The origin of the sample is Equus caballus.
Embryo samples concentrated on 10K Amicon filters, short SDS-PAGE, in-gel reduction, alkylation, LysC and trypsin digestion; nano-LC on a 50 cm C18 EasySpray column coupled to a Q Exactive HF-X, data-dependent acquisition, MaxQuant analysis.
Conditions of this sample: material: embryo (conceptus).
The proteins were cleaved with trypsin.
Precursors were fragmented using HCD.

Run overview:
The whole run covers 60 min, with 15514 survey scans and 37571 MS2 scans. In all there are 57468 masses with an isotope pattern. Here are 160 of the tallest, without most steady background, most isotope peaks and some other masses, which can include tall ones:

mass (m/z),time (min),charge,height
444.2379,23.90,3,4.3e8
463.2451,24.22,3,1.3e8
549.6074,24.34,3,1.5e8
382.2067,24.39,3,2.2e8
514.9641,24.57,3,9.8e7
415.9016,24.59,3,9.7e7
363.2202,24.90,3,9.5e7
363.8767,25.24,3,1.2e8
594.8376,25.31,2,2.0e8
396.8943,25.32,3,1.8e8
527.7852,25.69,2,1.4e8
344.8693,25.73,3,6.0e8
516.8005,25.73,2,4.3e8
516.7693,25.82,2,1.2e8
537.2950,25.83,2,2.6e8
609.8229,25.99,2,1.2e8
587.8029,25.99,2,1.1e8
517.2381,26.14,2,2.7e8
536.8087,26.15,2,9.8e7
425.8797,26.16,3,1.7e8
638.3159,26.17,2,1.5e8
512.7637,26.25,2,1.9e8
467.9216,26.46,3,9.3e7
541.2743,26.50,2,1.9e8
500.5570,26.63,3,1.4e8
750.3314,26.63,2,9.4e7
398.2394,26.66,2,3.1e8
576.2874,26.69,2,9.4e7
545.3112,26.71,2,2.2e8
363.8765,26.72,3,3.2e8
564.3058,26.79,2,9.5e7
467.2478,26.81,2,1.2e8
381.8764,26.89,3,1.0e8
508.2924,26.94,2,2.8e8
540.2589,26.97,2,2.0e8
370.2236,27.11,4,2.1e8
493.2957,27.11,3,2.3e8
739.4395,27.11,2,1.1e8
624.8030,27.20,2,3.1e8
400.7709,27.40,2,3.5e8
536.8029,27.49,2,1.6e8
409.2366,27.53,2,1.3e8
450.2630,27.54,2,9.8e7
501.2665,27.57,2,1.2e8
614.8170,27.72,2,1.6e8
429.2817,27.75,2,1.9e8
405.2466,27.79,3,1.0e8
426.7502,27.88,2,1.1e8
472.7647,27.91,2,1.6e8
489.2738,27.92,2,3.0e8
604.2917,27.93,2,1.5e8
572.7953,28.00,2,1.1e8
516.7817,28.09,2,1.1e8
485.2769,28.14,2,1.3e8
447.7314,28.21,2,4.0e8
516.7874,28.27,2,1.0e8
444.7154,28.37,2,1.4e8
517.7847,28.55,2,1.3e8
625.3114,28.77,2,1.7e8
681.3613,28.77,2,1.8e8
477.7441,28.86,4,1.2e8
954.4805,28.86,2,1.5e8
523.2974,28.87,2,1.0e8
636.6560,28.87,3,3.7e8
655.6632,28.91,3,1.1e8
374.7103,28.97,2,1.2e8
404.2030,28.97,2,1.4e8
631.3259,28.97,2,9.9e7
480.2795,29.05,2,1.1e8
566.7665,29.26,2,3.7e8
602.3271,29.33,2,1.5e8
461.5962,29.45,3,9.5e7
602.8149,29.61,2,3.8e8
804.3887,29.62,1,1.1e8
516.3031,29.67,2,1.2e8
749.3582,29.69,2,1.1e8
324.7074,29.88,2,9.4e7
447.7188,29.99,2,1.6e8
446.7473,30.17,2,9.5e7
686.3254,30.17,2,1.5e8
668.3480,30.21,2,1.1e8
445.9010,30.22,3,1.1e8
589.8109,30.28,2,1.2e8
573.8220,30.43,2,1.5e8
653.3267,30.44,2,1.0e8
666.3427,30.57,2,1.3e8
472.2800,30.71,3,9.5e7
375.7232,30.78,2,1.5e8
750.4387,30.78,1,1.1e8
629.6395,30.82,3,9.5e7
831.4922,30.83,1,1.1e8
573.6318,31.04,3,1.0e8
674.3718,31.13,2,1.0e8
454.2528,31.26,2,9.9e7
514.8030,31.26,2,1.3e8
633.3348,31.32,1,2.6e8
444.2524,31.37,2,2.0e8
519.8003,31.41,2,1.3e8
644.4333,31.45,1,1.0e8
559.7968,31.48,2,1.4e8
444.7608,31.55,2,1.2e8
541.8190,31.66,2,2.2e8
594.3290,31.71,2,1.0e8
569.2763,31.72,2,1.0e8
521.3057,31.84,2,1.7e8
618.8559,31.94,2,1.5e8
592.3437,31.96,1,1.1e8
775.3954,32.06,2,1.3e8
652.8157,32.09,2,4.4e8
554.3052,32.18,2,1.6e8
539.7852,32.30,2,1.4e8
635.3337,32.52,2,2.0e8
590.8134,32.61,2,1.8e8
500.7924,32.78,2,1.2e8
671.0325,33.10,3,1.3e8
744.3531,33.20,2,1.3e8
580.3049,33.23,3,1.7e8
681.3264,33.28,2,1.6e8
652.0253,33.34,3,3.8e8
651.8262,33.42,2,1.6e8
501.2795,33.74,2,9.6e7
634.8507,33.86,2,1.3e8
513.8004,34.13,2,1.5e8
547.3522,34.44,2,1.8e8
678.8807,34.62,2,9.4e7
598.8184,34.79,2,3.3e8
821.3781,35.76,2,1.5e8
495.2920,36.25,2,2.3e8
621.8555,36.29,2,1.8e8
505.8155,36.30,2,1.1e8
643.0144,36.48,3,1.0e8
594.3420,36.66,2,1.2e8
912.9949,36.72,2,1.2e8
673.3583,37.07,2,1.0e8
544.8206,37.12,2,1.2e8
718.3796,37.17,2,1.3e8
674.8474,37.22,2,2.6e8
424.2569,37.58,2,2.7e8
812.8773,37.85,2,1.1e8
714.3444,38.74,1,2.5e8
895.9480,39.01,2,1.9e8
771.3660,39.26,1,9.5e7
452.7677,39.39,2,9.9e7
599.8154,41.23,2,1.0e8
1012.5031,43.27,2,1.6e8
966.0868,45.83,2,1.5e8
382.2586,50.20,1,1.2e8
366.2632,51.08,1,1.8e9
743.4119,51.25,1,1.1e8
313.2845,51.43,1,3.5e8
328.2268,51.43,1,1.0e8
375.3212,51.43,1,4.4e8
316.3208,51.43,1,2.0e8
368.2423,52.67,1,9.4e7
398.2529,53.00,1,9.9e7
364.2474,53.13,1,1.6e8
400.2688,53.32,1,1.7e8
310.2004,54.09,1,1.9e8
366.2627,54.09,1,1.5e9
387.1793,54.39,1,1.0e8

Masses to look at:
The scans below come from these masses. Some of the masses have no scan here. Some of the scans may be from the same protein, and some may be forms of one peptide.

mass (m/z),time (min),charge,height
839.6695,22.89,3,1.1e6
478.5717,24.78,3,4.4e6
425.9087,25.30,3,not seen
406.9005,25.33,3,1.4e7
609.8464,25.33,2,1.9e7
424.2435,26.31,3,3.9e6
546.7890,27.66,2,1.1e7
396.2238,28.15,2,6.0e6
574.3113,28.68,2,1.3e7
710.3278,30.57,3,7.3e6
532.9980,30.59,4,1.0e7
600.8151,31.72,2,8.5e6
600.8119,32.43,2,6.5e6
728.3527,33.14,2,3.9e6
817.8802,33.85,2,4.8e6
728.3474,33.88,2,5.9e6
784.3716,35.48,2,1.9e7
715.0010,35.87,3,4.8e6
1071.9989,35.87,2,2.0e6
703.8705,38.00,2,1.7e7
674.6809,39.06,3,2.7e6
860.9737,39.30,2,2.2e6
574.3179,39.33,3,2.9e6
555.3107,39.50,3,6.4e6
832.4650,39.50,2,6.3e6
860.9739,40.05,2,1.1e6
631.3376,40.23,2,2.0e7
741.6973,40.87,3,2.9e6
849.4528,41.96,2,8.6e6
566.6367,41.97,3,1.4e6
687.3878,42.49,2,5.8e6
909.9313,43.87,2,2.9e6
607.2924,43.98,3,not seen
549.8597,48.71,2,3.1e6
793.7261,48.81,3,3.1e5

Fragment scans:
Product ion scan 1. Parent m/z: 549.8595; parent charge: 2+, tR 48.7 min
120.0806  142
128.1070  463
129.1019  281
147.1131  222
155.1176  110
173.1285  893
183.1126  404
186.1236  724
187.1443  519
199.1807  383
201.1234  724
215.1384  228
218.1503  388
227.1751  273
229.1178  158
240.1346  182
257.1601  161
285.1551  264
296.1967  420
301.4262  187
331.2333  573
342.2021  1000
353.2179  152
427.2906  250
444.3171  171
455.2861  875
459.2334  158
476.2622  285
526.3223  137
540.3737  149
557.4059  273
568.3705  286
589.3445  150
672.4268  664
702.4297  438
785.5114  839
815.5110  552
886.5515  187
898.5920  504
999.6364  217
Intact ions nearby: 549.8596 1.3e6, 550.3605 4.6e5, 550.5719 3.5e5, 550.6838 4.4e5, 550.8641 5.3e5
Matched peaks:
- y1, 147.1131
- y2, 218.1503
- y3, 331.2333
- y4, 444.3171
- y5, 557.4059
- y6, 672.4268
- y7, 785.5114
- y8, 898.5920
- y9, 999.6364
- b2, 201.1234
- b4, 427.2906
- y1-H2O, 129.1019
- y5-NH3, 540.3737
- b2-H2O, 183.1126
- b3-H2O, 296.1967
- a2, 173.1285
- internal-TL-CO, 187.1443
- internal-LL-CO, 199.1807
- internal-TL, 215.1384
- internal-LL, 227.1751
- internal-LD, 229.1178
- internal-LLD, 342.2021
- internal-LLDL, 455.2861
Candidate sequences:
* VTLLDLIIAK | 0.99

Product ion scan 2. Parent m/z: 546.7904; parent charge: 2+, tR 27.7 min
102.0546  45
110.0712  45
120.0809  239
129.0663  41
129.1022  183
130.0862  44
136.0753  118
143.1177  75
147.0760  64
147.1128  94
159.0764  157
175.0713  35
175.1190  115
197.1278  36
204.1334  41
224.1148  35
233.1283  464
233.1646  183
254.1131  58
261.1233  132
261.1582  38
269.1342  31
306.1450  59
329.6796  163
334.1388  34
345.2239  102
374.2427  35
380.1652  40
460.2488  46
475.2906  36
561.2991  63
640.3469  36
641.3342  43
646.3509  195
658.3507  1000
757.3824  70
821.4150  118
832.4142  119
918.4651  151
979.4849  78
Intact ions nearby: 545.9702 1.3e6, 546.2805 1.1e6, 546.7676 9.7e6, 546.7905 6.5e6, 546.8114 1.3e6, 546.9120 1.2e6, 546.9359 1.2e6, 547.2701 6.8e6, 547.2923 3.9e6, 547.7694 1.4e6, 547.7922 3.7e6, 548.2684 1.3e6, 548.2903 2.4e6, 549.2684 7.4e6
Matched peaks:
- y1, 147.1128
- y3, 374.2427
- y4, 475.2906
- y6, 646.3509
- y7, 832.4142
- y8, 979.4849
- b2, 261.1582
- y1-H2O, 129.1022
- y1-NH3, 130.0862
- a2, 233.1646
- imm(F), 120.0809
Candidate sequences:
* IFE(cam)GNTNIK | 0.75
* none of these | 0.25

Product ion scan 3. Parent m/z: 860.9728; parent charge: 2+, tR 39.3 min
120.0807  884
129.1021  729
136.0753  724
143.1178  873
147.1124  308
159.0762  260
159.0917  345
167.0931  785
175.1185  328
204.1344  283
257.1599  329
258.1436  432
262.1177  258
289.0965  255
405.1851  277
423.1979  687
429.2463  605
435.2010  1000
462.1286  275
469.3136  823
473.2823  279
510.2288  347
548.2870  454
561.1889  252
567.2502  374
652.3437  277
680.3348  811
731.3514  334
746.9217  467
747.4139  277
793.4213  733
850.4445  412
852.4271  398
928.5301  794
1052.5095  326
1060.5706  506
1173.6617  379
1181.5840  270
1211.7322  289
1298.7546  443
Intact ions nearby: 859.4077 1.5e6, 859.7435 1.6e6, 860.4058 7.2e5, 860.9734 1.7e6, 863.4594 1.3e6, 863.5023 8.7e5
Matched peaks:
- y1, 147.1124
- y3, 435.2010
- y4, 548.2870
- y8, 928.5301
- y11, 1211.7322
- y12, 1298.7546
- y13²⁺, 746.9217
- b3, 423.1979
- b4, 510.2288
- b5, 567.2502
- b6, 680.3348
- b7, 793.4213
- b8, 850.4445
- b10, 1060.5706
- b11, 1173.6617
- y1-H2O, 129.1021
- y2-H2O, 257.1599
- y2-NH3, 258.1436
- b3-H2O, 405.1851
- a6, 652.3437
- internal-C(cam)Q, 289.0965
Candidate sequences:
* DIH(cam)SGLIGPLLIC(cam)QK | 0.70
* none of these | 0.30

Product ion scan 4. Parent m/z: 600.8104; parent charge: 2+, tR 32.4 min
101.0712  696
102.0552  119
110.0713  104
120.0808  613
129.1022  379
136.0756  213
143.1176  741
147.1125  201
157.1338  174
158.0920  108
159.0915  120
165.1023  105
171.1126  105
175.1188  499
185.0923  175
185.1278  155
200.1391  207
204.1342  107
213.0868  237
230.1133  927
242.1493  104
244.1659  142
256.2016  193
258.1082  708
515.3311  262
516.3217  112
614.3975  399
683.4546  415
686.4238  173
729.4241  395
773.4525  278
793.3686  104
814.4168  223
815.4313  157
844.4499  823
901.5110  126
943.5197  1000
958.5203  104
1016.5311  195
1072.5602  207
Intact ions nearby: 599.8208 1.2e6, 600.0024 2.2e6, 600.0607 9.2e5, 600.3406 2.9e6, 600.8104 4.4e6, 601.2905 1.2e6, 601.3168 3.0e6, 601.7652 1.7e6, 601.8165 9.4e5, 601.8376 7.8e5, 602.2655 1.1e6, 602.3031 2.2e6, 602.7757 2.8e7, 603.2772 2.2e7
Matched peaks:
- y1, 175.1188
- y4, 515.3311
- y5, 614.3975
- y6, 729.4241
- y7, 844.4499
- y8, 943.5197
- y9, 1072.5602
- b2, 258.1082
- y1-NH3, 158.0920
- a1, 101.0712
- a2, 230.1133
- internal-IQ, 242.1493
- imm(E), 102.0552
Candidate sequences:
* (cam)-AEVDDVIQVR | 0.70
* AE(cam)VDDVIQVR | 0.15
* none of these | 0.15

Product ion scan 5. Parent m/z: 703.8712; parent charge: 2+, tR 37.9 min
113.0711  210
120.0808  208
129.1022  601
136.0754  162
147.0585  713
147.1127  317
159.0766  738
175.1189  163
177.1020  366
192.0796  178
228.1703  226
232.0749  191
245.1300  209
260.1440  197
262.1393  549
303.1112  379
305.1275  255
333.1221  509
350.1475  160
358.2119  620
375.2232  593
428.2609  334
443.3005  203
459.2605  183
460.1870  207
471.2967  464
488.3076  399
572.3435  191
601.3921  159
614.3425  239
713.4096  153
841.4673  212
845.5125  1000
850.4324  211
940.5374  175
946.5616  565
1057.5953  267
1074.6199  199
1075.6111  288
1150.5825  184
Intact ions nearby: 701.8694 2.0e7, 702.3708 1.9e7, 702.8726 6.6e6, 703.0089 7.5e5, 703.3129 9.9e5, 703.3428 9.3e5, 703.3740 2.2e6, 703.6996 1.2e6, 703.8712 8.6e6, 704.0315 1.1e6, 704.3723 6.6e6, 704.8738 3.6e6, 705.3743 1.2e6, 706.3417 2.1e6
Matched peaks:
- y1, 147.1127
- y2, 262.1393
- y3, 375.2232
- y4, 488.3076
- y5, 601.3921
- y7, 845.5125
- y8, 946.5616
- y9, 1074.6199
- b3, 333.1221
- y1-H2O, 129.1022
- y9-NH3, 1057.5953
- a3, 305.1275
- internal-PFL, 358.2119
- internal-TPFL, 459.2605
- internal-PFLI, 471.2967
- imm(F), 120.0808
Candidate sequences:
* (carb)-TGMQTPFLIIDK | 0.60
* none of these | 0.40

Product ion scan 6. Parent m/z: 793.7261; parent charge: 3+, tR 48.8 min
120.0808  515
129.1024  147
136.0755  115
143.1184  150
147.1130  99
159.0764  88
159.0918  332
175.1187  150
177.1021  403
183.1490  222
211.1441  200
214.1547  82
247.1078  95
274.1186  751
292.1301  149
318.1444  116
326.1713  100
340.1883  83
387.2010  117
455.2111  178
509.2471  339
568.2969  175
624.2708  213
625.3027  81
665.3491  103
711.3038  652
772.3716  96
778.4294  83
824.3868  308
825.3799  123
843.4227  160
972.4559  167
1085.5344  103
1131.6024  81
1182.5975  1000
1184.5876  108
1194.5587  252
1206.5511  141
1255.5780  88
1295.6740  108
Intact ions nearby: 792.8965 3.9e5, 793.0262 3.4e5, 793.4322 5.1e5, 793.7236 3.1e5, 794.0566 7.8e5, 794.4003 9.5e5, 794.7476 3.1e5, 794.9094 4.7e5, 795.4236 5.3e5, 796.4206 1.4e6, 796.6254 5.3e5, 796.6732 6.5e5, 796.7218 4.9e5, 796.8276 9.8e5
Matched peaks: no assignments
Candidate sequences: no peptide assigned

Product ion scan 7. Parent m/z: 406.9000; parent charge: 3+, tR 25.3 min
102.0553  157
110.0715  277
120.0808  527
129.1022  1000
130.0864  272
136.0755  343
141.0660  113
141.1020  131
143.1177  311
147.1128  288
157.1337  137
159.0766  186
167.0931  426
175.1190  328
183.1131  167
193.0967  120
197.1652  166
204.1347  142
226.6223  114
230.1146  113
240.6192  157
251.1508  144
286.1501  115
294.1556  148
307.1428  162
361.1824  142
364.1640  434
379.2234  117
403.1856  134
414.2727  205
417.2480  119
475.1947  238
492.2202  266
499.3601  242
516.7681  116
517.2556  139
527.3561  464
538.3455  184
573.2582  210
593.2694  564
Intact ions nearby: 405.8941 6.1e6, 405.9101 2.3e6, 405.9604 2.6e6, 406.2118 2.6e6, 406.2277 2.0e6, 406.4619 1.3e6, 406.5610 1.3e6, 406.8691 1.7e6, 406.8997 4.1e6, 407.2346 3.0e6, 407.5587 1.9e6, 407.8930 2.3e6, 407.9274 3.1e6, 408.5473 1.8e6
Matched peaks:
- y1, 147.1128
- y2, 307.1428
- y3, 364.1640
- y4, 492.2202
- y5, 593.2694
- b4, 414.2727
- b5, 527.3561
- y1-H2O, 129.1022
- y1-NH3, 130.0864
- y4-NH3, 475.1947
- a5, 499.3601
Candidate sequences:
* KITAIVTQGC(cam)K | 0.99

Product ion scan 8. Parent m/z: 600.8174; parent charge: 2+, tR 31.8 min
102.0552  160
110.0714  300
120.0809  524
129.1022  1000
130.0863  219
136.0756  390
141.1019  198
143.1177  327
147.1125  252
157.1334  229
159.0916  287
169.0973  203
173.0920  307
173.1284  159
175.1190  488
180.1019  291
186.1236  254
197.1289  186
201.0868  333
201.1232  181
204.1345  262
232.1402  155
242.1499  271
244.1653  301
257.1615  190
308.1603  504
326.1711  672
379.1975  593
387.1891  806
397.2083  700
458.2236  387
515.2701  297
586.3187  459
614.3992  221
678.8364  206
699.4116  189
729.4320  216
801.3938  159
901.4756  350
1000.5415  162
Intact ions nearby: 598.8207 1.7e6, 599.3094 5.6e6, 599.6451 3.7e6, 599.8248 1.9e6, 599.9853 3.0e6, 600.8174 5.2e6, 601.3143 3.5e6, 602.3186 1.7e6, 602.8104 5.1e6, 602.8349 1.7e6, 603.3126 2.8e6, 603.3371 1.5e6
Matched peaks:
- y1, 175.1190
- y5, 614.3992
- y6, 729.4320
- y7, 901.4756
- y8, 1000.5415
- b2, 201.0868
- y2-NH3, 257.1615
- a2, 173.0920
- imm(E), 102.0552
Candidate sequences:
* AEVD(cam)DVIQVR | 0.70
* none of these | 0.30

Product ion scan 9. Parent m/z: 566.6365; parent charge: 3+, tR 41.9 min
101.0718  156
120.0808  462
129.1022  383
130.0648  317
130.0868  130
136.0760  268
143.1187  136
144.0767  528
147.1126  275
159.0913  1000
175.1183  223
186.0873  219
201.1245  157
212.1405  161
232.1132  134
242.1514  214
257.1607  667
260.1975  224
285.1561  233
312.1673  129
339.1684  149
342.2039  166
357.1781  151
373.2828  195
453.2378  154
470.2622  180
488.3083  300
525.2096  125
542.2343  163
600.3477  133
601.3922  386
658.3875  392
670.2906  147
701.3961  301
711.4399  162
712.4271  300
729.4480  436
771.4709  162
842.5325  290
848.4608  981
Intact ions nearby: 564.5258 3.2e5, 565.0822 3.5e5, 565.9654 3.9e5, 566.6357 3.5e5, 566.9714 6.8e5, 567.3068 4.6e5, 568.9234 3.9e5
Matched peaks:
- y1, 147.1126
- y2, 260.1975
- y3, 373.2828
- y4, 488.3083
- y5, 601.3922
- y6, 729.4480
- y7, 842.5325
- b2, 186.0873
- b5, 542.2343
- b6, 670.2906
- y1-H2O, 129.1022
- y1-NH3, 130.0868
- y6-H2O, 711.4399
- y6-NH3, 712.4271
- b5-NH3, 525.2096
- internal-IDL, 342.2039
- internal-QID, 357.1781
- internal-LQID, 470.2622
- imm(Q), 101.0718
- imm(W), 159.0913
Candidate sequences:
* ANNNQQWLQIDLLK | 0.99

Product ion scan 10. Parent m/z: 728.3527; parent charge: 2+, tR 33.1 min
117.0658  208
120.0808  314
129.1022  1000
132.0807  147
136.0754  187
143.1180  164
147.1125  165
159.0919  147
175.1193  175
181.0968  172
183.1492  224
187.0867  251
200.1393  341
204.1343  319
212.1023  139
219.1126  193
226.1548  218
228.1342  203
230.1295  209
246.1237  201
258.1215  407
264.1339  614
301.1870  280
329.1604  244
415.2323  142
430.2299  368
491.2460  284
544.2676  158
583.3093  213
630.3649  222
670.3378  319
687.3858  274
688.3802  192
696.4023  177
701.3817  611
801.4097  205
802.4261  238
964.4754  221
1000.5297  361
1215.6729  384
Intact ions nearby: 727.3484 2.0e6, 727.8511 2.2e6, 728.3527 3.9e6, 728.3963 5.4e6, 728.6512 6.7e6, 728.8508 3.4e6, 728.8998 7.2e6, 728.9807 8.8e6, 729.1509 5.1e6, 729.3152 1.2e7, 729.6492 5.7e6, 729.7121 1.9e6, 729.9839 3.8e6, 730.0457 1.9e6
Matched peaks:
- y1, 147.1125
- y3, 430.2299
- y4, 544.2676
- y7, 801.4097
- y8, 964.4754
- b2, 258.1215
- b3, 329.1604
- y1-H2O, 129.1022
- a2, 230.1295
- imm(Y), 136.0754
- imm(W), 159.0919
Candidate sequences:
* AWAYYSAVNPE(cam)K | 0.40
* none of these | 0.60

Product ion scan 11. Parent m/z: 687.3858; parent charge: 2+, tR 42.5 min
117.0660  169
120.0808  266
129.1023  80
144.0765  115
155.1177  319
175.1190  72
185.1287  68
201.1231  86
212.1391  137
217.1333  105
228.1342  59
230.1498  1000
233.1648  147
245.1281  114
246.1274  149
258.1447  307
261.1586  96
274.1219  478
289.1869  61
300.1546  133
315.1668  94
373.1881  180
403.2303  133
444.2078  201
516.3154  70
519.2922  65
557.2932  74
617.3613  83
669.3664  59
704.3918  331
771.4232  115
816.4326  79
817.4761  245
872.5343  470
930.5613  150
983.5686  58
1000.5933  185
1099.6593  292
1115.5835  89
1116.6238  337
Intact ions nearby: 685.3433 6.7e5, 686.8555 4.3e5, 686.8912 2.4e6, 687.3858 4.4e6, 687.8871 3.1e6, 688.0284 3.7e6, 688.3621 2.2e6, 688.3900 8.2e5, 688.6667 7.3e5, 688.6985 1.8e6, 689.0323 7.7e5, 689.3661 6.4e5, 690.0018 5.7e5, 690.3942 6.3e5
Matched peaks:
- y3, 289.1869
- y4, 403.2303
- y5, 516.3154
- y6, 617.3613
- y7, 704.3918
- y8, 817.4761
- y9, 930.5613
- y11, 1116.6238
- b2, 258.1447
- b3, 315.1668
- b4, 444.2078
- b5, 557.2932
- y1-H2O, 129.1023
- y2-NH3, 201.1231
- a1, 117.0660
- a2, 230.1498
- internal-LN, 228.1342
- internal-LGE, 300.1546
Candidate sequences:
* (cam)-SLGELISTLNAAK | 0.65
* none of these | 0.35

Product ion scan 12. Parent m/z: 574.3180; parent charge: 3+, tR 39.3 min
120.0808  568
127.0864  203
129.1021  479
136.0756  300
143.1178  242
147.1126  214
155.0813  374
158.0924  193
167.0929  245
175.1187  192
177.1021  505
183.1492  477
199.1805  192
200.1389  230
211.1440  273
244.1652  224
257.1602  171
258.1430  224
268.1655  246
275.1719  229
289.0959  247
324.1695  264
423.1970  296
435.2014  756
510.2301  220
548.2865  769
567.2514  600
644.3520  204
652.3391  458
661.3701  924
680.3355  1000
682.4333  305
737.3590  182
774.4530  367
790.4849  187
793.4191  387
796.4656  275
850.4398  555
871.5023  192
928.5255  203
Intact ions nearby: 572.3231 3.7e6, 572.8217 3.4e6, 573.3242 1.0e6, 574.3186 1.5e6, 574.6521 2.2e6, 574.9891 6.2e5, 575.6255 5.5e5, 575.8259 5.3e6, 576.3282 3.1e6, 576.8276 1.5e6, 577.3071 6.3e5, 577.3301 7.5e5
Matched peaks:
- y1, 147.1126
- y2, 275.1719
- y3, 435.2014
- y4, 548.2865
- y5, 661.3701
- y6, 774.4530
- y7, 871.5023
- y8, 928.5255
- b3, 423.1970
- b4, 510.2301
- b5, 567.2514
- b6, 680.3355
- b7, 793.4191
- b8, 850.4398
- y1-H2O, 129.1021
- y2-H2O, 257.1602
- y2-NH3, 258.1430
- a6, 652.3391
- internal-GP-CO, 127.0864
- internal-GP, 155.0813
- internal-PL-CO, 183.1492
- internal-PL, 211.1440
- internal-IGP, 268.1655
- internal-C(cam)Q, 289.0959
Candidate sequences:
* DIH(cam)SGLIGPLLIC(cam)QK | 0.30
* (cam)-DIHSGLIGPLLIC(cam)QK | 0.25
* D(cam)IHSGLIGPLLIC(cam)QK | 0.15
* none of these | 0.30

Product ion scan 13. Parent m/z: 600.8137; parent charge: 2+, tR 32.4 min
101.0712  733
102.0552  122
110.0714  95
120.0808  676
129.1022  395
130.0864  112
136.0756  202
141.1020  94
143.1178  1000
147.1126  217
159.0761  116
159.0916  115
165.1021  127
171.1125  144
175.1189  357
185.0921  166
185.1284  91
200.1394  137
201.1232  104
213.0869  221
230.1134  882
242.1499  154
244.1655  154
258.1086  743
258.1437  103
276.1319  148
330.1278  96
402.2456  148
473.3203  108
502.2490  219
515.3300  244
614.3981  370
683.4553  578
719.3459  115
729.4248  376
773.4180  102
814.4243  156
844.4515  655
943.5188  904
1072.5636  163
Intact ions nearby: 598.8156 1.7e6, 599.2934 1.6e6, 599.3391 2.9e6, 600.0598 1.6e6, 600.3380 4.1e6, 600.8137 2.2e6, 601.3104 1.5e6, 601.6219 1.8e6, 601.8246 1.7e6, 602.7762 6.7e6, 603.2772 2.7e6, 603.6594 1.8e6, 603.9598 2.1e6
Matched peaks:
- y1, 175.1189
- y3, 402.2456
- y4, 515.3300
- y5, 614.3981
- y6, 729.4248
- y7, 844.4515
- y8, 943.5188
- y9, 1072.5636
- b2, 258.1086
- a1, 101.0712
- a2, 230.1134
- internal-IQ, 242.1499
- internal-VDD, 330.1278
- imm(E), 102.0552
Candidate sequences:
* (cam)-AEVDDVIQVR | 0.75
* AE(cam)VDDVIQVR | 0.10
* none of these | 0.15

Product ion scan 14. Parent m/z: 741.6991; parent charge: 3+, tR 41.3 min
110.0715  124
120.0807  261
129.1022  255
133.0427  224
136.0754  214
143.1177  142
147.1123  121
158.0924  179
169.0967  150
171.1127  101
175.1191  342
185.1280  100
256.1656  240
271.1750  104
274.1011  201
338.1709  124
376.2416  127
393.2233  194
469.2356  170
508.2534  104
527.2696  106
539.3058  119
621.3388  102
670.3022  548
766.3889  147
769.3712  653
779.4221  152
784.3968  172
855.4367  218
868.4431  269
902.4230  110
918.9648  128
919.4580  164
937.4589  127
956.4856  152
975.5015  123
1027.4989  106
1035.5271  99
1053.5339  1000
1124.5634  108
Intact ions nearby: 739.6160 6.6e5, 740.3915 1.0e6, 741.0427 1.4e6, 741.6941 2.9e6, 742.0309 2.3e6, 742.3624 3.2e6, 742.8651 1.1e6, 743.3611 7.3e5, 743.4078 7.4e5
Matched peaks:
- y1, 175.1191
- y3, 393.2233
- y4, 508.2534
- y5, 621.3388
- y6, 784.3968
- y7, 855.4367
- y8, 956.4856
- y9, 1053.5339
- y9²⁺, 527.2696
- y10, 1124.5634
- b6, 670.3022
- b7, 769.3712
- b8, 868.4431
- y1-NH3, 158.0924
- y6-H2O, 766.3889
- y9-H2O, 1035.5271
- a1, 129.1022
- internal-PA, 169.0967
- imm(F), 120.0807
- imm(C(cam)), 133.0427
- imm(Y), 136.0754
Candidate sequences:
* (cam)-VPADTEVVC(cam)AAPTAYIDFAR | 0.70
* none of these | 0.30

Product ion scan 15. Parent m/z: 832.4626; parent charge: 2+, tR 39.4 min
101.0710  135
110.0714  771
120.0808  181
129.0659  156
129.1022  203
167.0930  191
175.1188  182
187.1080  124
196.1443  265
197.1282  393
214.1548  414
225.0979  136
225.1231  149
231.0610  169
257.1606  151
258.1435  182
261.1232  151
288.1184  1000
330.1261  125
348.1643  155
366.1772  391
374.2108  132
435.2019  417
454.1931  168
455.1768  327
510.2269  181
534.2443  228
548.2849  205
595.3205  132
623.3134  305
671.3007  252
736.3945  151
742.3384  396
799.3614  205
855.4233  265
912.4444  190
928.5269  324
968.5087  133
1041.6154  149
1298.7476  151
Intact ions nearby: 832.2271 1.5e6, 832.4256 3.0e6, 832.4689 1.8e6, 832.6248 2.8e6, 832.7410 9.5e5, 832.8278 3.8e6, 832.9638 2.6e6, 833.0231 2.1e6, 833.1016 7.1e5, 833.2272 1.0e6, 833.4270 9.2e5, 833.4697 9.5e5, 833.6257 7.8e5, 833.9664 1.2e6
Matched peaks:
- y3, 435.2019
- y4, 548.2849
- y8, 928.5269
- y9, 1041.6154
- y12, 1298.7476
- b3, 366.1772
- b5, 510.2269
- b6, 623.3134
- b7, 736.3945
- y1-H2O, 129.1022
- y2-H2O, 257.1606
- y2-NH3, 258.1435
- b3-H2O, 348.1643
- a6, 595.3205
- imm(Q), 101.0710
- imm(H), 110.0714
Candidate sequences:
* DIHSGLIGPLLIC(cam)QK | 0.90

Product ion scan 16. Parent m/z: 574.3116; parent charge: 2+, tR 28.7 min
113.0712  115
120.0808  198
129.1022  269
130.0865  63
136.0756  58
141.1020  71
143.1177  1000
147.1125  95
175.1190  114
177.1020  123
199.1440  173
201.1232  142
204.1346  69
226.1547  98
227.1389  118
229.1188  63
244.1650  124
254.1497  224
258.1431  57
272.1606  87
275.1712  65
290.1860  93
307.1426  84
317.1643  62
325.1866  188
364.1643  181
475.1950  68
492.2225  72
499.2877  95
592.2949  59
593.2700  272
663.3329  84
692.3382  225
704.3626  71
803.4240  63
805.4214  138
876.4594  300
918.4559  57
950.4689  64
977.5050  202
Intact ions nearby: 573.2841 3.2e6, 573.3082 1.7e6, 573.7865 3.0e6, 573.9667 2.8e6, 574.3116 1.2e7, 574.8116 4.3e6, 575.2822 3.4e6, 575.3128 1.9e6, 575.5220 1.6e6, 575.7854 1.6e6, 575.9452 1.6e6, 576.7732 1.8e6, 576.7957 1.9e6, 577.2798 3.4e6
Against scan 7, this peptide measures about 71.07 Da lighter. Recurring here: scan 7's y1, y2, y3, y4 and y5.
Matched peaks:
- y1, 147.1125
- y2, 307.1426
- y3, 364.1643
- y4, 492.2225
- y5, 593.2700
- y6, 692.3382
- y7, 805.4214
- y8, 876.4594
- y9, 977.5050
- b2, 272.1606
- y1-H2O, 129.1022
- y1-NH3, 130.0865
- y4-NH3, 475.1950
- b2-H2O, 254.1497
- b3-H2O, 325.1866
- a1, 143.1177
- a2, 244.1650
- internal-VT, 201.1232
Candidate sequences:
* (cam)-ITAIVTQGC(cam)K | 0.85
* none of these | 0.15

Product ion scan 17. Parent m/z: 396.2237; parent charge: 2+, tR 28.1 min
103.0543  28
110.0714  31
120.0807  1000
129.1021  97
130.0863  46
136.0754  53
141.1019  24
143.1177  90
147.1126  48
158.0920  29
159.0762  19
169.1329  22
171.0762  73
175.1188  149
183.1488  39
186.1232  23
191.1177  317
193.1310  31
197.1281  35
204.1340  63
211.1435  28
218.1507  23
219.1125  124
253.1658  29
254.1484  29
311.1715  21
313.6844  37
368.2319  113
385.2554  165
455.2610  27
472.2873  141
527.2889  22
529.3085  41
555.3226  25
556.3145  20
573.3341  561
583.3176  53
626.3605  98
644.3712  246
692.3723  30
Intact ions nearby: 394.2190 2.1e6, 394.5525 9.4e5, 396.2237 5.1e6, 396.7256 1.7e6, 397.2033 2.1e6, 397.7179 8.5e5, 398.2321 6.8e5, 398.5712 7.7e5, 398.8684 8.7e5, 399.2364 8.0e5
Matched peaks:
- y1, 175.1188
- y3, 385.2554
- y4, 472.2873
- y5, 573.3341
- y6, 644.3712
- b2, 219.1125
- y1-NH3, 158.0920
- y3-NH3, 368.2319
- y4-NH3, 455.2610
- y5-H2O, 555.3226
- y6-H2O, 626.3605
- y6-H2O²⁺, 313.6844
- a2, 191.1177
- internal-PL-CO, 183.1488
- internal-PL, 211.1435
- imm(F), 120.0807
Candidate sequences:
* FATSPLR | 0.99

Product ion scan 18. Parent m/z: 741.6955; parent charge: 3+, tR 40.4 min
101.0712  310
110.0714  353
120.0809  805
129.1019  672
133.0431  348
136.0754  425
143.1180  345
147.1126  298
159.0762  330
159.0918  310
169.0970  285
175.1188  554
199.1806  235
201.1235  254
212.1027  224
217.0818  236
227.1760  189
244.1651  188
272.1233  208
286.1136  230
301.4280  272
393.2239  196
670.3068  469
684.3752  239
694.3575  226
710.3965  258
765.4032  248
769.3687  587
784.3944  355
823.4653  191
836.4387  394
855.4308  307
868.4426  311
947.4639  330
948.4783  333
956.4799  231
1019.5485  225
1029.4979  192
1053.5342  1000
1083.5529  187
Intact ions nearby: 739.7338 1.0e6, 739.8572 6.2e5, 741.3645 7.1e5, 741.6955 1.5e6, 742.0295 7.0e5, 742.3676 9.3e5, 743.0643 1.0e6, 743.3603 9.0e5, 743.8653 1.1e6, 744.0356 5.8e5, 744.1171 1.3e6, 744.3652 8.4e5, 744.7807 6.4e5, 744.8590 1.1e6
Matched peaks:
- y1, 175.1188
- y3, 393.2239
- y6, 784.3944
- y7, 855.4308
- y8, 956.4799
- y9, 1053.5342
- b6, 670.3068
- b7, 769.3687
- b8, 868.4426
- a1, 129.1019
- internal-PA, 169.0970
- internal-DT, 217.0818
- imm(F), 120.0809
- imm(C(cam)), 133.0431
- imm(Y), 136.0754
Candidate sequences:
* (cam)-VPADTEVVC(cam)AAPTAYIDFAR | 0.35
* none of these | 0.65

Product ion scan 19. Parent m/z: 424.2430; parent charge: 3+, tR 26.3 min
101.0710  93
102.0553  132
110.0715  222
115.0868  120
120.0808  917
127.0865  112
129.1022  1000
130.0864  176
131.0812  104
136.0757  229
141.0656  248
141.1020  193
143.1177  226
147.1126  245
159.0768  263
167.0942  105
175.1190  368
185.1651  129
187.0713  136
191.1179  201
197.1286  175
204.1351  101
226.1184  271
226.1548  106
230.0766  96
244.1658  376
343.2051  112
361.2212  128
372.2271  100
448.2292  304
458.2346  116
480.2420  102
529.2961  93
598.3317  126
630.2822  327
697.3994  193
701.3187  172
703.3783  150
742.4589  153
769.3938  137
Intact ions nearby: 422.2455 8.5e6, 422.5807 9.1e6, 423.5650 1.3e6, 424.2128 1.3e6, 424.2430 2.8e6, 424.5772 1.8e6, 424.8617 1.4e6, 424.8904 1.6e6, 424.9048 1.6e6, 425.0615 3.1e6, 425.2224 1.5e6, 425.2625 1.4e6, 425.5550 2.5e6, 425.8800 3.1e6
Matched peaks:
- y1, 147.1126
- y2, 244.1658
- y6, 703.3783
- y1-H2O, 129.1022
- y1-NH3, 130.0864
- y2-H2O, 226.1548
- y8-NH3²⁺, 458.2346
- imm(Q), 101.0710
- imm(F), 120.0808
Candidate sequences:
* IKPQTPNTFPK | 0.90

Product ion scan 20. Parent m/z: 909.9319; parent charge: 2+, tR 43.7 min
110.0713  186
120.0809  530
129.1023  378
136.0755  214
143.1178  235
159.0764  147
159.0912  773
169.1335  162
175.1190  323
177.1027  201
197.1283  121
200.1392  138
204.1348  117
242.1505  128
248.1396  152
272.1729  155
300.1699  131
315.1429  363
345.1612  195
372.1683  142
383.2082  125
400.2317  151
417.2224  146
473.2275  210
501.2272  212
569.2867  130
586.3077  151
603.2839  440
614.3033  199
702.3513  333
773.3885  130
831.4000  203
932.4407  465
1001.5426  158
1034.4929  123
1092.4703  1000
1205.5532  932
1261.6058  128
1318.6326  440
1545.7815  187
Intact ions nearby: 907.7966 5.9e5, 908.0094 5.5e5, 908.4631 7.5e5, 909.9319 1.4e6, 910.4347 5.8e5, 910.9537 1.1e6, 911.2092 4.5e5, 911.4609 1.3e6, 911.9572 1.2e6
Matched peaks:
- y1, 175.1190
- y3, 417.2224
- y5, 603.2839
- y6, 702.3513
- y7, 831.4000
- y8, 932.4407
- y9, 1092.4703
- y10, 1205.5532
- y11, 1318.6326
- b3, 315.1429
- b4, 501.2272
- b5, 614.3033
- a4, 473.2275
- a5, 586.3077
- internal-WL-CO, 272.1729
- internal-WL, 300.1699
- imm(W), 159.0912
Candidate sequences:
* AGWWLLC(cam)TEVGENQR | 0.99

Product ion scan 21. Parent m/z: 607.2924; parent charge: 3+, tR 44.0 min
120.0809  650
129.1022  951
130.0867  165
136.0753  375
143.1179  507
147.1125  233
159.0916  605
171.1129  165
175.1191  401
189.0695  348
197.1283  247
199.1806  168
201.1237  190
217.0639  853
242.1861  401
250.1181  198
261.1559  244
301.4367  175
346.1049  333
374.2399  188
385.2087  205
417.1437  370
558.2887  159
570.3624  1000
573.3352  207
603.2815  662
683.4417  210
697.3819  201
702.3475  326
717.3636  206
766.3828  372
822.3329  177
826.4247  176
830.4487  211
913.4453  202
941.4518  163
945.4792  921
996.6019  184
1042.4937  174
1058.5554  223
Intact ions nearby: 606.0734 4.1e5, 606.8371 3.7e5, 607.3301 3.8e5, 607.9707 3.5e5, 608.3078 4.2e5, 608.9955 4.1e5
Matched peaks:
- y1, 175.1191
- y5, 603.2815
- y6, 702.3475
- imm(W), 159.0916
Candidate sequences:
* AGWWLLC(cam)TEVGENQR with an M+1 precursor | 0.60
* none of these | 0.40

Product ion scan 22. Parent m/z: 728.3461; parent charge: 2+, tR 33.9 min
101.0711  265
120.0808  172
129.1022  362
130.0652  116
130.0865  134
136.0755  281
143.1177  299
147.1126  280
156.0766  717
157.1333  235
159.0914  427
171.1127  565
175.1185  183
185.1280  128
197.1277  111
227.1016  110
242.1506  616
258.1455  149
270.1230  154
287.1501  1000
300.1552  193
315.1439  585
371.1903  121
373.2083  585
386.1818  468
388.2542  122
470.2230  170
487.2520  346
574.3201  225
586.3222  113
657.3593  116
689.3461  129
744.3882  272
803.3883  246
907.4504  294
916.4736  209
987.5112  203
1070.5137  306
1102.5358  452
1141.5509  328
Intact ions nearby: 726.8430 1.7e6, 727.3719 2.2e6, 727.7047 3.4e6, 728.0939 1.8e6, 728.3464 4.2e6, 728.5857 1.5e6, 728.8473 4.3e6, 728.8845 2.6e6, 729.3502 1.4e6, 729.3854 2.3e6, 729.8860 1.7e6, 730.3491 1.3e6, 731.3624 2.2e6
Matched peaks:
- y1, 147.1126
- y3, 373.2083
- y4, 487.2520
- y5, 586.3222
- y6, 657.3593
- y7, 744.3882
- y8, 907.4504
- y9, 1070.5137
- y10, 1141.5509
- b2, 315.1439
- b3, 386.1818
- y1-H2O, 129.1022
- y1-NH3, 130.0865
- y2-H2O, 258.1455
- y4-NH3, 470.2230
- a1, 101.0711
- a2, 287.1501
- internal-AV-CO, 143.1177
- internal-AV, 171.1127
- internal-PE, 227.1016
- imm(Y), 136.0755
- imm(W), 159.0914
Candidate sequences:
* (cam)-AWAYYSAVNPEK | 0.70
* none of these | 0.30

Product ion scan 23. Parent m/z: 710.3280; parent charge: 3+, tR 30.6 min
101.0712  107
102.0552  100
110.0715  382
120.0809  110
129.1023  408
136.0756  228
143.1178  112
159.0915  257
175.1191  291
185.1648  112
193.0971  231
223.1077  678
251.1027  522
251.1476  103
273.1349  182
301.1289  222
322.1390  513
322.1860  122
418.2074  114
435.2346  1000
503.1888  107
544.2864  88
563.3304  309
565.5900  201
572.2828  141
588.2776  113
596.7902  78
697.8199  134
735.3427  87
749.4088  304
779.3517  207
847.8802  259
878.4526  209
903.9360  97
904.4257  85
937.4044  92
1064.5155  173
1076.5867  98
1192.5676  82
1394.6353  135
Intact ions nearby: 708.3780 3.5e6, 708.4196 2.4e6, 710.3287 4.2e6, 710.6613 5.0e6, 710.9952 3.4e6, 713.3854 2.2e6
Matched peaks:
- y1, 175.1191
- y3, 435.2346
- y4, 563.3304
- y5, 749.4088
- y6, 878.4526
- y8, 1064.5155
- y9, 1192.5676
- y9²⁺, 596.7902
- y11, 1394.6353
- y11²⁺, 697.8199
- y12²⁺, 779.3517
- y14²⁺, 904.4257
- b2, 251.1027
- b3, 322.1390
- b5, 572.2828
- b6, 735.3427
- b8, 937.4044
- b14²⁺, 847.8802
- y3-NH3, 418.2074
- y9-NH3²⁺, 588.2776
- a2, 223.1077
- a5, 544.2864
- internal-HY-CO, 273.1349
- internal-HY, 301.1289
- internal-AIH, 322.1860
- internal-HYSD, 503.1888
- imm(Q), 101.0712
- imm(E), 102.0552
- imm(H), 110.0715
- imm(Y), 136.0756
- imm(W), 159.0915
Candidate sequences:
* SYAIHYSDQGEEWKPYR | 0.99

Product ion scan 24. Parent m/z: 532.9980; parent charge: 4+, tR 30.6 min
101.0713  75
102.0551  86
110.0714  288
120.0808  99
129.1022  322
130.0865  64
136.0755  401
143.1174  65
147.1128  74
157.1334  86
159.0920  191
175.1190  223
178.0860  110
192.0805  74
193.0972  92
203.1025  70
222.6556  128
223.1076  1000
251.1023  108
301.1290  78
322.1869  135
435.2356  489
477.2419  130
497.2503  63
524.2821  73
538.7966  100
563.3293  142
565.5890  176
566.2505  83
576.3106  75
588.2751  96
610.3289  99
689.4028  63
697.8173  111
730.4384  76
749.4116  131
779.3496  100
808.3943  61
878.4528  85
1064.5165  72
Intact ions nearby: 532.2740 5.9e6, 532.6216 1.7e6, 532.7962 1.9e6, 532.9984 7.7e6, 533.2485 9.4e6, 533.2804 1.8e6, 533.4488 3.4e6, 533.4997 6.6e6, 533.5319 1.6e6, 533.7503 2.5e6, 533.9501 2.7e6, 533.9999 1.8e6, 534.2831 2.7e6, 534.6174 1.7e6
Same neutral mass as scan 23, in a different charge state and at about the same time. The peaks in common include scan 23's y1, y3, y4, y5, y6, y8, y11²⁺ and y12²⁺.
Matched peaks:
- y1, 175.1190
- y3, 435.2356
- y4, 563.3293
- y5, 749.4116
- y6, 878.4528
- y8, 1064.5165
- y11²⁺, 697.8173
- y12²⁺, 779.3496
- b2, 251.1023
- b14³⁺, 565.5890
- y9-NH3²⁺, 588.2751
- a2, 223.1076
- internal-HY, 301.1290
- internal-AIH, 322.1869
- imm(Q), 101.0713
- imm(E), 102.0551
- imm(H), 110.0714
- imm(Y), 136.0755
- imm(W), 159.0920
Candidate sequences:
* SYAIHYSDQGEEWKPYR | 0.99

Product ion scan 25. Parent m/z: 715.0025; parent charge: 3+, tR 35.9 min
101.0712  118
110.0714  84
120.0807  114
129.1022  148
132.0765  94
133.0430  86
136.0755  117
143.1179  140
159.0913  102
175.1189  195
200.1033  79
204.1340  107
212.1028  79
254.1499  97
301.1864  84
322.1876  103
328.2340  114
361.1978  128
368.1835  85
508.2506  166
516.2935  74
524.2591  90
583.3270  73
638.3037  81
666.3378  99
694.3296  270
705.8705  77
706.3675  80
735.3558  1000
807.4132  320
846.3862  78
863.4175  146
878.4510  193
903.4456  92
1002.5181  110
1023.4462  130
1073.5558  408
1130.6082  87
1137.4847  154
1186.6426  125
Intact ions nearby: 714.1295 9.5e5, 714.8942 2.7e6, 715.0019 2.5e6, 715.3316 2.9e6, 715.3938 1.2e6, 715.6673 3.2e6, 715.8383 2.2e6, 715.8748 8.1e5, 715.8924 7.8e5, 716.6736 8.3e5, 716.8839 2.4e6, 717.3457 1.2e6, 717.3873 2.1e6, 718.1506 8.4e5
Matched peaks:
- y1, 175.1189
- y2, 361.1978
- y3, 524.2591
- y4, 638.3037
- y5, 735.3558
- y5²⁺, 368.1835
- y6, 863.4175
- y7, 1023.4462
- y8, 1137.4847
- b3, 322.1876
- b5, 508.2506
- b6, 694.3296
- b7, 807.4132
- b8, 878.4510
- y6-NH3, 846.3862
- a6, 666.3378
- internal-AQ, 200.1033
- internal-PN, 212.1028
- imm(Q), 101.0712
- imm(H), 110.0714
- imm(C(cam)), 133.0430
- imm(Y), 136.0755
- imm(W), 159.0913
Candidate sequences:
* ALHADWLAQNC(cam)QPNYWR | 0.99

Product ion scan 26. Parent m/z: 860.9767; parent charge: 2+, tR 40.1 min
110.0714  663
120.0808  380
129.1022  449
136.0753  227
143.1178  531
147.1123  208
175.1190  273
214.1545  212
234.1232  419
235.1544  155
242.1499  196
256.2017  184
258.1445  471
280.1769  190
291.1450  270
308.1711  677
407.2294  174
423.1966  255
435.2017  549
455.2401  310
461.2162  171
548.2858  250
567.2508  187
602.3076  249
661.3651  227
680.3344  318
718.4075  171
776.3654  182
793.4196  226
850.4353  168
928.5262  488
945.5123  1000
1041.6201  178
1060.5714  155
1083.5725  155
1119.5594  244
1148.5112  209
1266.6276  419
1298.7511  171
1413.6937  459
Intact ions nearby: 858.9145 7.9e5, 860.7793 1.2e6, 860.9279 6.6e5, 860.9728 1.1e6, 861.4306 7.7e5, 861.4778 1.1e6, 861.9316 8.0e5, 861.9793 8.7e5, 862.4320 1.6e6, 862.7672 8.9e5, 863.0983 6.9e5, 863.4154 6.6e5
Against scan 15, the neutral mass is about 57.03 Da heavier. Shared peaks include scan 15's y3, y4, y8, y9 and y12. Shifted by that mass: scan 15's b3 to 423.1966, b5 to 567.2508, b6 to 680.3344, b7 to 793.4196.
Matched peaks:
- y1, 147.1123
- y3, 435.2017
- y4, 548.2858
- y5, 661.3651
- y8, 928.5262
- y9, 1041.6201
- y12, 1298.7511
- y13²⁺, 718.4075
- b3, 423.1966
- b5, 567.2508
- b6, 680.3344
- b7, 793.4196
- b8, 850.4353
- b10, 1060.5714
- y1-H2O, 129.1022
- a2, 258.1445
- imm(H), 110.0714
Candidate sequences:
* D(cam)IHSGLIGPLLIC(cam)QK | 0.60
* DIH(cam)SGLIGPLLIC(cam)QK | 0.05
* none of these | 0.35

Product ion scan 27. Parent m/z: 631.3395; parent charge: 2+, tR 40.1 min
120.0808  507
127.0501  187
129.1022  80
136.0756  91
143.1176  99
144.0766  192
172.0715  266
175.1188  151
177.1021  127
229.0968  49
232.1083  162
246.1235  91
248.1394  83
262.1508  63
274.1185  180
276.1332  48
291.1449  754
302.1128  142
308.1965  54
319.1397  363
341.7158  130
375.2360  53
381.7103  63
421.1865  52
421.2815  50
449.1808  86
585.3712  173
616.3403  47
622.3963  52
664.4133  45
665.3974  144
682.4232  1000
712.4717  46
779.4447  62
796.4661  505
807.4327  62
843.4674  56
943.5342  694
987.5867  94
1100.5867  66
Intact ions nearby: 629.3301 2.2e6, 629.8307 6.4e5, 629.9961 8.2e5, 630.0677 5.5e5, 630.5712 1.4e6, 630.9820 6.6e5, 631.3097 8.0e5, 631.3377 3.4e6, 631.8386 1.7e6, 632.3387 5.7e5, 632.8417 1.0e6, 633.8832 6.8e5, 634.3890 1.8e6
Matched peaks:
- y1, 175.1188
- y2, 262.1508
- y3, 375.2360
- y5, 585.3712
- y6, 682.4232
- y6²⁺, 341.7158
- y7, 796.4661
- y8, 943.5342
- b1, 172.0715
- b2, 319.1397
- y6-H2O, 664.4133
- y6-NH3, 665.3974
- y7-NH3, 779.4447
- b2-NH3, 302.1128
- b3-NH3, 449.1808
- a1, 144.0766
- a2, 291.1449
- internal-PPI, 308.1965
- internal-PPII, 421.2815
- imm(F), 120.0808
Candidate sequences:
* (cam)-NFFNPPIISR | 0.80
* none of these | 0.20

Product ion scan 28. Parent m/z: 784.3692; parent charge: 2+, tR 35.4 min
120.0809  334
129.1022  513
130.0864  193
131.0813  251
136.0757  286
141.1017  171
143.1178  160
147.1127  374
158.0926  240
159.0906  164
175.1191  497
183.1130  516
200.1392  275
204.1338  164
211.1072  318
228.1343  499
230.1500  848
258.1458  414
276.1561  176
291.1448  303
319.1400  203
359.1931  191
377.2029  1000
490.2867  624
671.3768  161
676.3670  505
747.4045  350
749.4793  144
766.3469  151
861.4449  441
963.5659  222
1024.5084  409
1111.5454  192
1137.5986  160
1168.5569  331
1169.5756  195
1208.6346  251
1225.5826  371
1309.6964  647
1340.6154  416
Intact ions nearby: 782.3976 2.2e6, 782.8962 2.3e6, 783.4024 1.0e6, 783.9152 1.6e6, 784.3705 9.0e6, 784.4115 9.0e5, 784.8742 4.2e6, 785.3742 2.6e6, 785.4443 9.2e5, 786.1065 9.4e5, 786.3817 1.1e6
Matched peaks:
- y1, 147.1127
- y2, 276.1561
- y3, 377.2029
- y4, 490.2867
- y5, 676.3670
- y6, 747.4045
- y7, 861.4449
- y8, 1024.5084
- y9, 1111.5454
- y10, 1168.5569
- y11, 1225.5826
- y12, 1340.6154
- b2, 228.1343
- y1-H2O, 129.1022
- y1-NH3, 130.0864
- y2-H2O, 258.1458
- y3-H2O, 359.1931
- b2-NH3, 211.1072
- a2, 200.1392
- imm(Y), 136.0757
- imm(W), 159.0906
Candidate sequences:
* LNN(deam)GGSYNAWITEK | 0.99

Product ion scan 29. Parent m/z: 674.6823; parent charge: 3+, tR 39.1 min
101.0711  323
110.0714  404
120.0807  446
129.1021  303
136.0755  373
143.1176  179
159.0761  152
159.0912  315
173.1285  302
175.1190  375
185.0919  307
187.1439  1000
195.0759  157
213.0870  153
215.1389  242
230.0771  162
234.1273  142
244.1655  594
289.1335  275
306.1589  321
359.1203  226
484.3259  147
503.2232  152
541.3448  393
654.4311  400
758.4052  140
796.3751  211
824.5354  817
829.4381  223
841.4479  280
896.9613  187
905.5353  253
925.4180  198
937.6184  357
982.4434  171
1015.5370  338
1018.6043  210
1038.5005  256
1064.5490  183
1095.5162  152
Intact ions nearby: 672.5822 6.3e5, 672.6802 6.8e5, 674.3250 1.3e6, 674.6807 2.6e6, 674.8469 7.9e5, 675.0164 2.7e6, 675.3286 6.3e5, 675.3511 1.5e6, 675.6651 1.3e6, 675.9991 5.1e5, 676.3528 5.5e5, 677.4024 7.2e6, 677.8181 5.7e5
Matched peaks:
- y1, 175.1190
- y4, 484.3259
- y5, 541.3448
- y6, 654.4311
- y8, 824.5354
- y9, 937.6184
- y15²⁺, 841.4479
- b2, 213.0870
- y16-NH3²⁺, 896.9613
- b2-H2O, 195.0759
- a2, 185.0919
- imm(Q), 101.0711
- imm(H), 110.0714
- imm(Y), 136.0755
Candidate sequences:
* DPQGEYEEHLGILGPVIR | 0.90

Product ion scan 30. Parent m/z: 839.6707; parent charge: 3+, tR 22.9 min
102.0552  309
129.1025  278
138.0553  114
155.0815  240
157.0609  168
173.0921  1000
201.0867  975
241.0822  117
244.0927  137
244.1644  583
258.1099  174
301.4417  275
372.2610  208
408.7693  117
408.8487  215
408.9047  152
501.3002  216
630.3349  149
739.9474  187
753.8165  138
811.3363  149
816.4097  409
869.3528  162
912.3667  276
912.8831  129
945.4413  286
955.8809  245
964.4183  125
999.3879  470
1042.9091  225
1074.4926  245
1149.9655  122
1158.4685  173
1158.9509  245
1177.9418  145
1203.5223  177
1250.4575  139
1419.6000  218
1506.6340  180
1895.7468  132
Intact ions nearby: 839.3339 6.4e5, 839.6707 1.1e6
Matched peaks:
- y2, 244.1644
- y3, 372.2610
- y4, 501.3002
- y5, 630.3349
- y7, 816.4097
- y8, 945.4413
- y9, 1074.4926
- y10, 1203.5223
- y12, 1419.6000
- y13, 1506.6340
- y13²⁺, 753.8165
- y14²⁺, 811.3363
- y16²⁺, 912.3667
- y17²⁺, 955.8809
- y18²⁺, 999.3879
- y19²⁺, 1042.9091
- y22²⁺, 1158.4685
- b2, 201.0867
- b3, 258.1099
- y1-H2O, 129.1025
- y22-NH3²⁺, 1149.9655
- a2, 173.0921
- imm(E), 102.0552
Candidate sequences:
* AEGSSSSSSDDSSEEEEGEEEKPK with an M+1 precursor | 0.99

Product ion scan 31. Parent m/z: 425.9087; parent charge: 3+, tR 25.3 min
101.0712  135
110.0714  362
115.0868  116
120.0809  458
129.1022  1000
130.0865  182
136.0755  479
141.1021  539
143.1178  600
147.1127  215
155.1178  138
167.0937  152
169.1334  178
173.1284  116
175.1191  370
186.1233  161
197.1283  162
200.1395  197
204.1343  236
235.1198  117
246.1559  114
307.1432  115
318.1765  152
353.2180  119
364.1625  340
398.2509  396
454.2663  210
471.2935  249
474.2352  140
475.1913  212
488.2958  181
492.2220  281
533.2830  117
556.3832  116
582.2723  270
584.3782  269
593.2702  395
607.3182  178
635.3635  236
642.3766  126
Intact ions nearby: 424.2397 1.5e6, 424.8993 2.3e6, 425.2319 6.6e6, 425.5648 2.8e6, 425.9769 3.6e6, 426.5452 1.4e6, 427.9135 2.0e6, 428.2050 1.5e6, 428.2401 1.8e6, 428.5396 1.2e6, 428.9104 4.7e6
Relative to scan 7, this peptide measures about 57.03 Da heavier. Shared peaks include that scan's y1, y2, y3, y4 and y5. Moved by the same mass: scan 7's b4 to 471.2935, b5 to 584.3782.
Matched peaks:
- y1, 147.1127
- y2, 307.1432
- y3, 364.1625
- y4, 492.2220
- y5, 593.2702
- b1, 186.1233
- b4, 471.2935
- b5, 584.3782
- y1-H2O, 129.1022
- y1-NH3, 130.0865
- y4-NH3, 475.1913
- b2-H2O²⁺, 141.1021
- b4-NH3, 454.2663
- a5, 556.3832
- imm(Q), 101.0712
Candidate sequences:
* (cam)-KITAIVTQGC(cam)K | 0.70
* K(cam)ITAIVTQGC(cam)K | 0.20
* none of these | 0.10

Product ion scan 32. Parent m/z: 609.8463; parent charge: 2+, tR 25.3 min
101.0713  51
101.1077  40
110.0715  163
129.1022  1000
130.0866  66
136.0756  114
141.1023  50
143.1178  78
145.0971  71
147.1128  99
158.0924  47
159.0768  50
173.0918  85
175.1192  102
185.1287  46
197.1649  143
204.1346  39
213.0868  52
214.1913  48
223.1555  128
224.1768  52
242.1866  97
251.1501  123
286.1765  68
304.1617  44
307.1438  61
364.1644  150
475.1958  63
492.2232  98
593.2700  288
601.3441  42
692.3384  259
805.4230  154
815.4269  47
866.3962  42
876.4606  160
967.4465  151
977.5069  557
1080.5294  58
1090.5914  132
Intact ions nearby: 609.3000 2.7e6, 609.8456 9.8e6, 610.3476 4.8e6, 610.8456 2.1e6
Same neutral mass as scan 7, at another charge and at about the same time. Recurring here: that scan's y1, y2, y3, y4 and y5.
Matched peaks:
- y1, 147.1128
- y2, 307.1438
- y3, 364.1644
- y4, 492.2232
- y5, 593.2700
- y6, 692.3384
- y7, 805.4230
- y8, 876.4606
- y9, 977.5069
- y10, 1090.5914
- b2, 242.1866
- y1-H2O, 129.1022
- y1-NH3, 130.0866
- y4-NH3, 475.1958
- b2-H2O, 224.1768
- a1, 101.1077
- a2, 214.1913
- internal-TA-CO, 145.0971
- internal-TA, 173.0918
- internal-AI, 185.1287
- internal-ITA, 286.1765
- imm(Q), 101.0713
Candidate sequences:
* KITAIVTQGC(cam)K | 0.99

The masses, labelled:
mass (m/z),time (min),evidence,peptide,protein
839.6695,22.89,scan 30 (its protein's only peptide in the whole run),AEGSSSSSSDDSSEEEEGEEEKPK with an M+1 precursor,NOLC1 (rests on one peptide)
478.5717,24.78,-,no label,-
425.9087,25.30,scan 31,(cam)-KITAIVTQGC(cam)K (site uncertain),Coagulation factor V (F7DZ01)
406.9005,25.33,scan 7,KITAIVTQGC(cam)K,Coagulation factor V (F7DZ01)
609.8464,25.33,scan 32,KITAIVTQGC(cam)K,Coagulation factor V (F7DZ01)
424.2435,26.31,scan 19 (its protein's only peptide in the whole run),IKPQTPNTFPK,NOLC1 (rests on one peptide)
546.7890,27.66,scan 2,IFE(cam)GNTNIK (uncertain),"Coagulation factor V (F7DZ01), if the peptide is right"
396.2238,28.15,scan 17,FATSPLR,SEC31A
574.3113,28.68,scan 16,(cam)-ITAIVTQGC(cam)K,Coagulation factor V (F7DZ01)
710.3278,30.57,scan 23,SYAIHYSDQGEEWKPYR,Coagulation factor V (F7DZ01)
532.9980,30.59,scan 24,SYAIHYSDQGEEWKPYR,Coagulation factor V (F7DZ01)
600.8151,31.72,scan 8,AEVD(cam)DVIQVR (uncertain),"Coagulation factor V (F7DZ01), if the peptide is right"
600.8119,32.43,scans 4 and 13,(cam)-AEVDDVIQVR (site uncertain),Coagulation factor V (F7DZ01)
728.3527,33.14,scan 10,AWAYYSAVNPE(cam)K (only a guess),"Coagulation factor V (F7DZ01), if the peptide is right"
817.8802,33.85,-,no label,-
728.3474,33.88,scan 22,(cam)-AWAYYSAVNPEK (uncertain),"Coagulation factor V (F7DZ01), if the peptide is right"
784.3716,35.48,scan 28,LNN(deam)GGSYNAWITEK,Coagulation factor V (F7DZ01)
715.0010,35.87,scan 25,ALHADWLAQNC(cam)QPNYWR,AGA
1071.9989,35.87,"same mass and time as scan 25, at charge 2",ALHADWLAQNC(cam)QPNYWR,AGA
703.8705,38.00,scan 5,(carb)-TGMQTPFLIIDK (uncertain),"Coagulation factor V (F7DZ01), if the peptide is right"
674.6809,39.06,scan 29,DPQGEYEEHLGILGPVIR,Coagulation factor V (F7DZ01)
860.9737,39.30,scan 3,DIH(cam)SGLIGPLLIC(cam)QK (uncertain),"Coagulation factor V (F7DZ01), if the peptide is right"
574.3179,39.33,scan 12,DIH(cam)SGLIGPLLIC(cam)QK (only a guess),"Coagulation factor V (F7DZ01), if the peptide is right"
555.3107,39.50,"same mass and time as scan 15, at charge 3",DIHSGLIGPLLIC(cam)QK,Coagulation factor V (F7DZ01)
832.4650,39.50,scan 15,DIHSGLIGPLLIC(cam)QK,Coagulation factor V (F7DZ01)
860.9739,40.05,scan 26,D(cam)IHSGLIGPLLIC(cam)QK (uncertain),"Coagulation factor V (F7DZ01), if the peptide is right"
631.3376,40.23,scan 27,(cam)-NFFNPPIISR (uncertain),"Coagulation factor V (F7DZ01), if the peptide is right"
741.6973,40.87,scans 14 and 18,(cam)-VPADTEVVC(cam)AAPTAYIDFAR (uncertain),"TPI1, if the peptide is right"
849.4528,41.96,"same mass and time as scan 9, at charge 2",ANNNQQWLQIDLLK,Coagulation factor V (F7DZ01)
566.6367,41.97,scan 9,ANNNQQWLQIDLLK,Coagulation factor V (F7DZ01)
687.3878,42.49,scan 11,(cam)-SLGELISTLNAAK (uncertain),"TPI1, if the peptide is right"
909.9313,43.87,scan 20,AGWWLLC(cam)TEVGENQR,Coagulation factor V (F7DZ01)
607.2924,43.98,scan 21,AGWWLLC(cam)TEVGENQR with an M+1 precursor (uncertain),"Coagulation factor V (F7DZ01), if the peptide is right"
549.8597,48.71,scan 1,VTLLDLIIAK,ATXN10
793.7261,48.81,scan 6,no label,-

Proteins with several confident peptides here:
- Scans 4, 7, 9, 13, 15, 16, 20, 23, 24, 28, 29, 31 and 32: 9 peptides of Coagulation factor V (F5, F7DZ01). These scans cover residues 1674-1701, 1781-1795, 1921-1935, 1981-1994, 2158-2171, 2174-2184 and 2194-2210 of its 2266 residues. Scans 2, 3, 5, 8, 10, 12, 21, 22, 26 and 27 may belong here too.
- Scans 19 and 30: 2 peptides of Nucleolar and coiled-body phosphoprotein 1 (NOLC1, F6SIH2). These scans cover residues 566-589 and 656-666 of its 752 residues.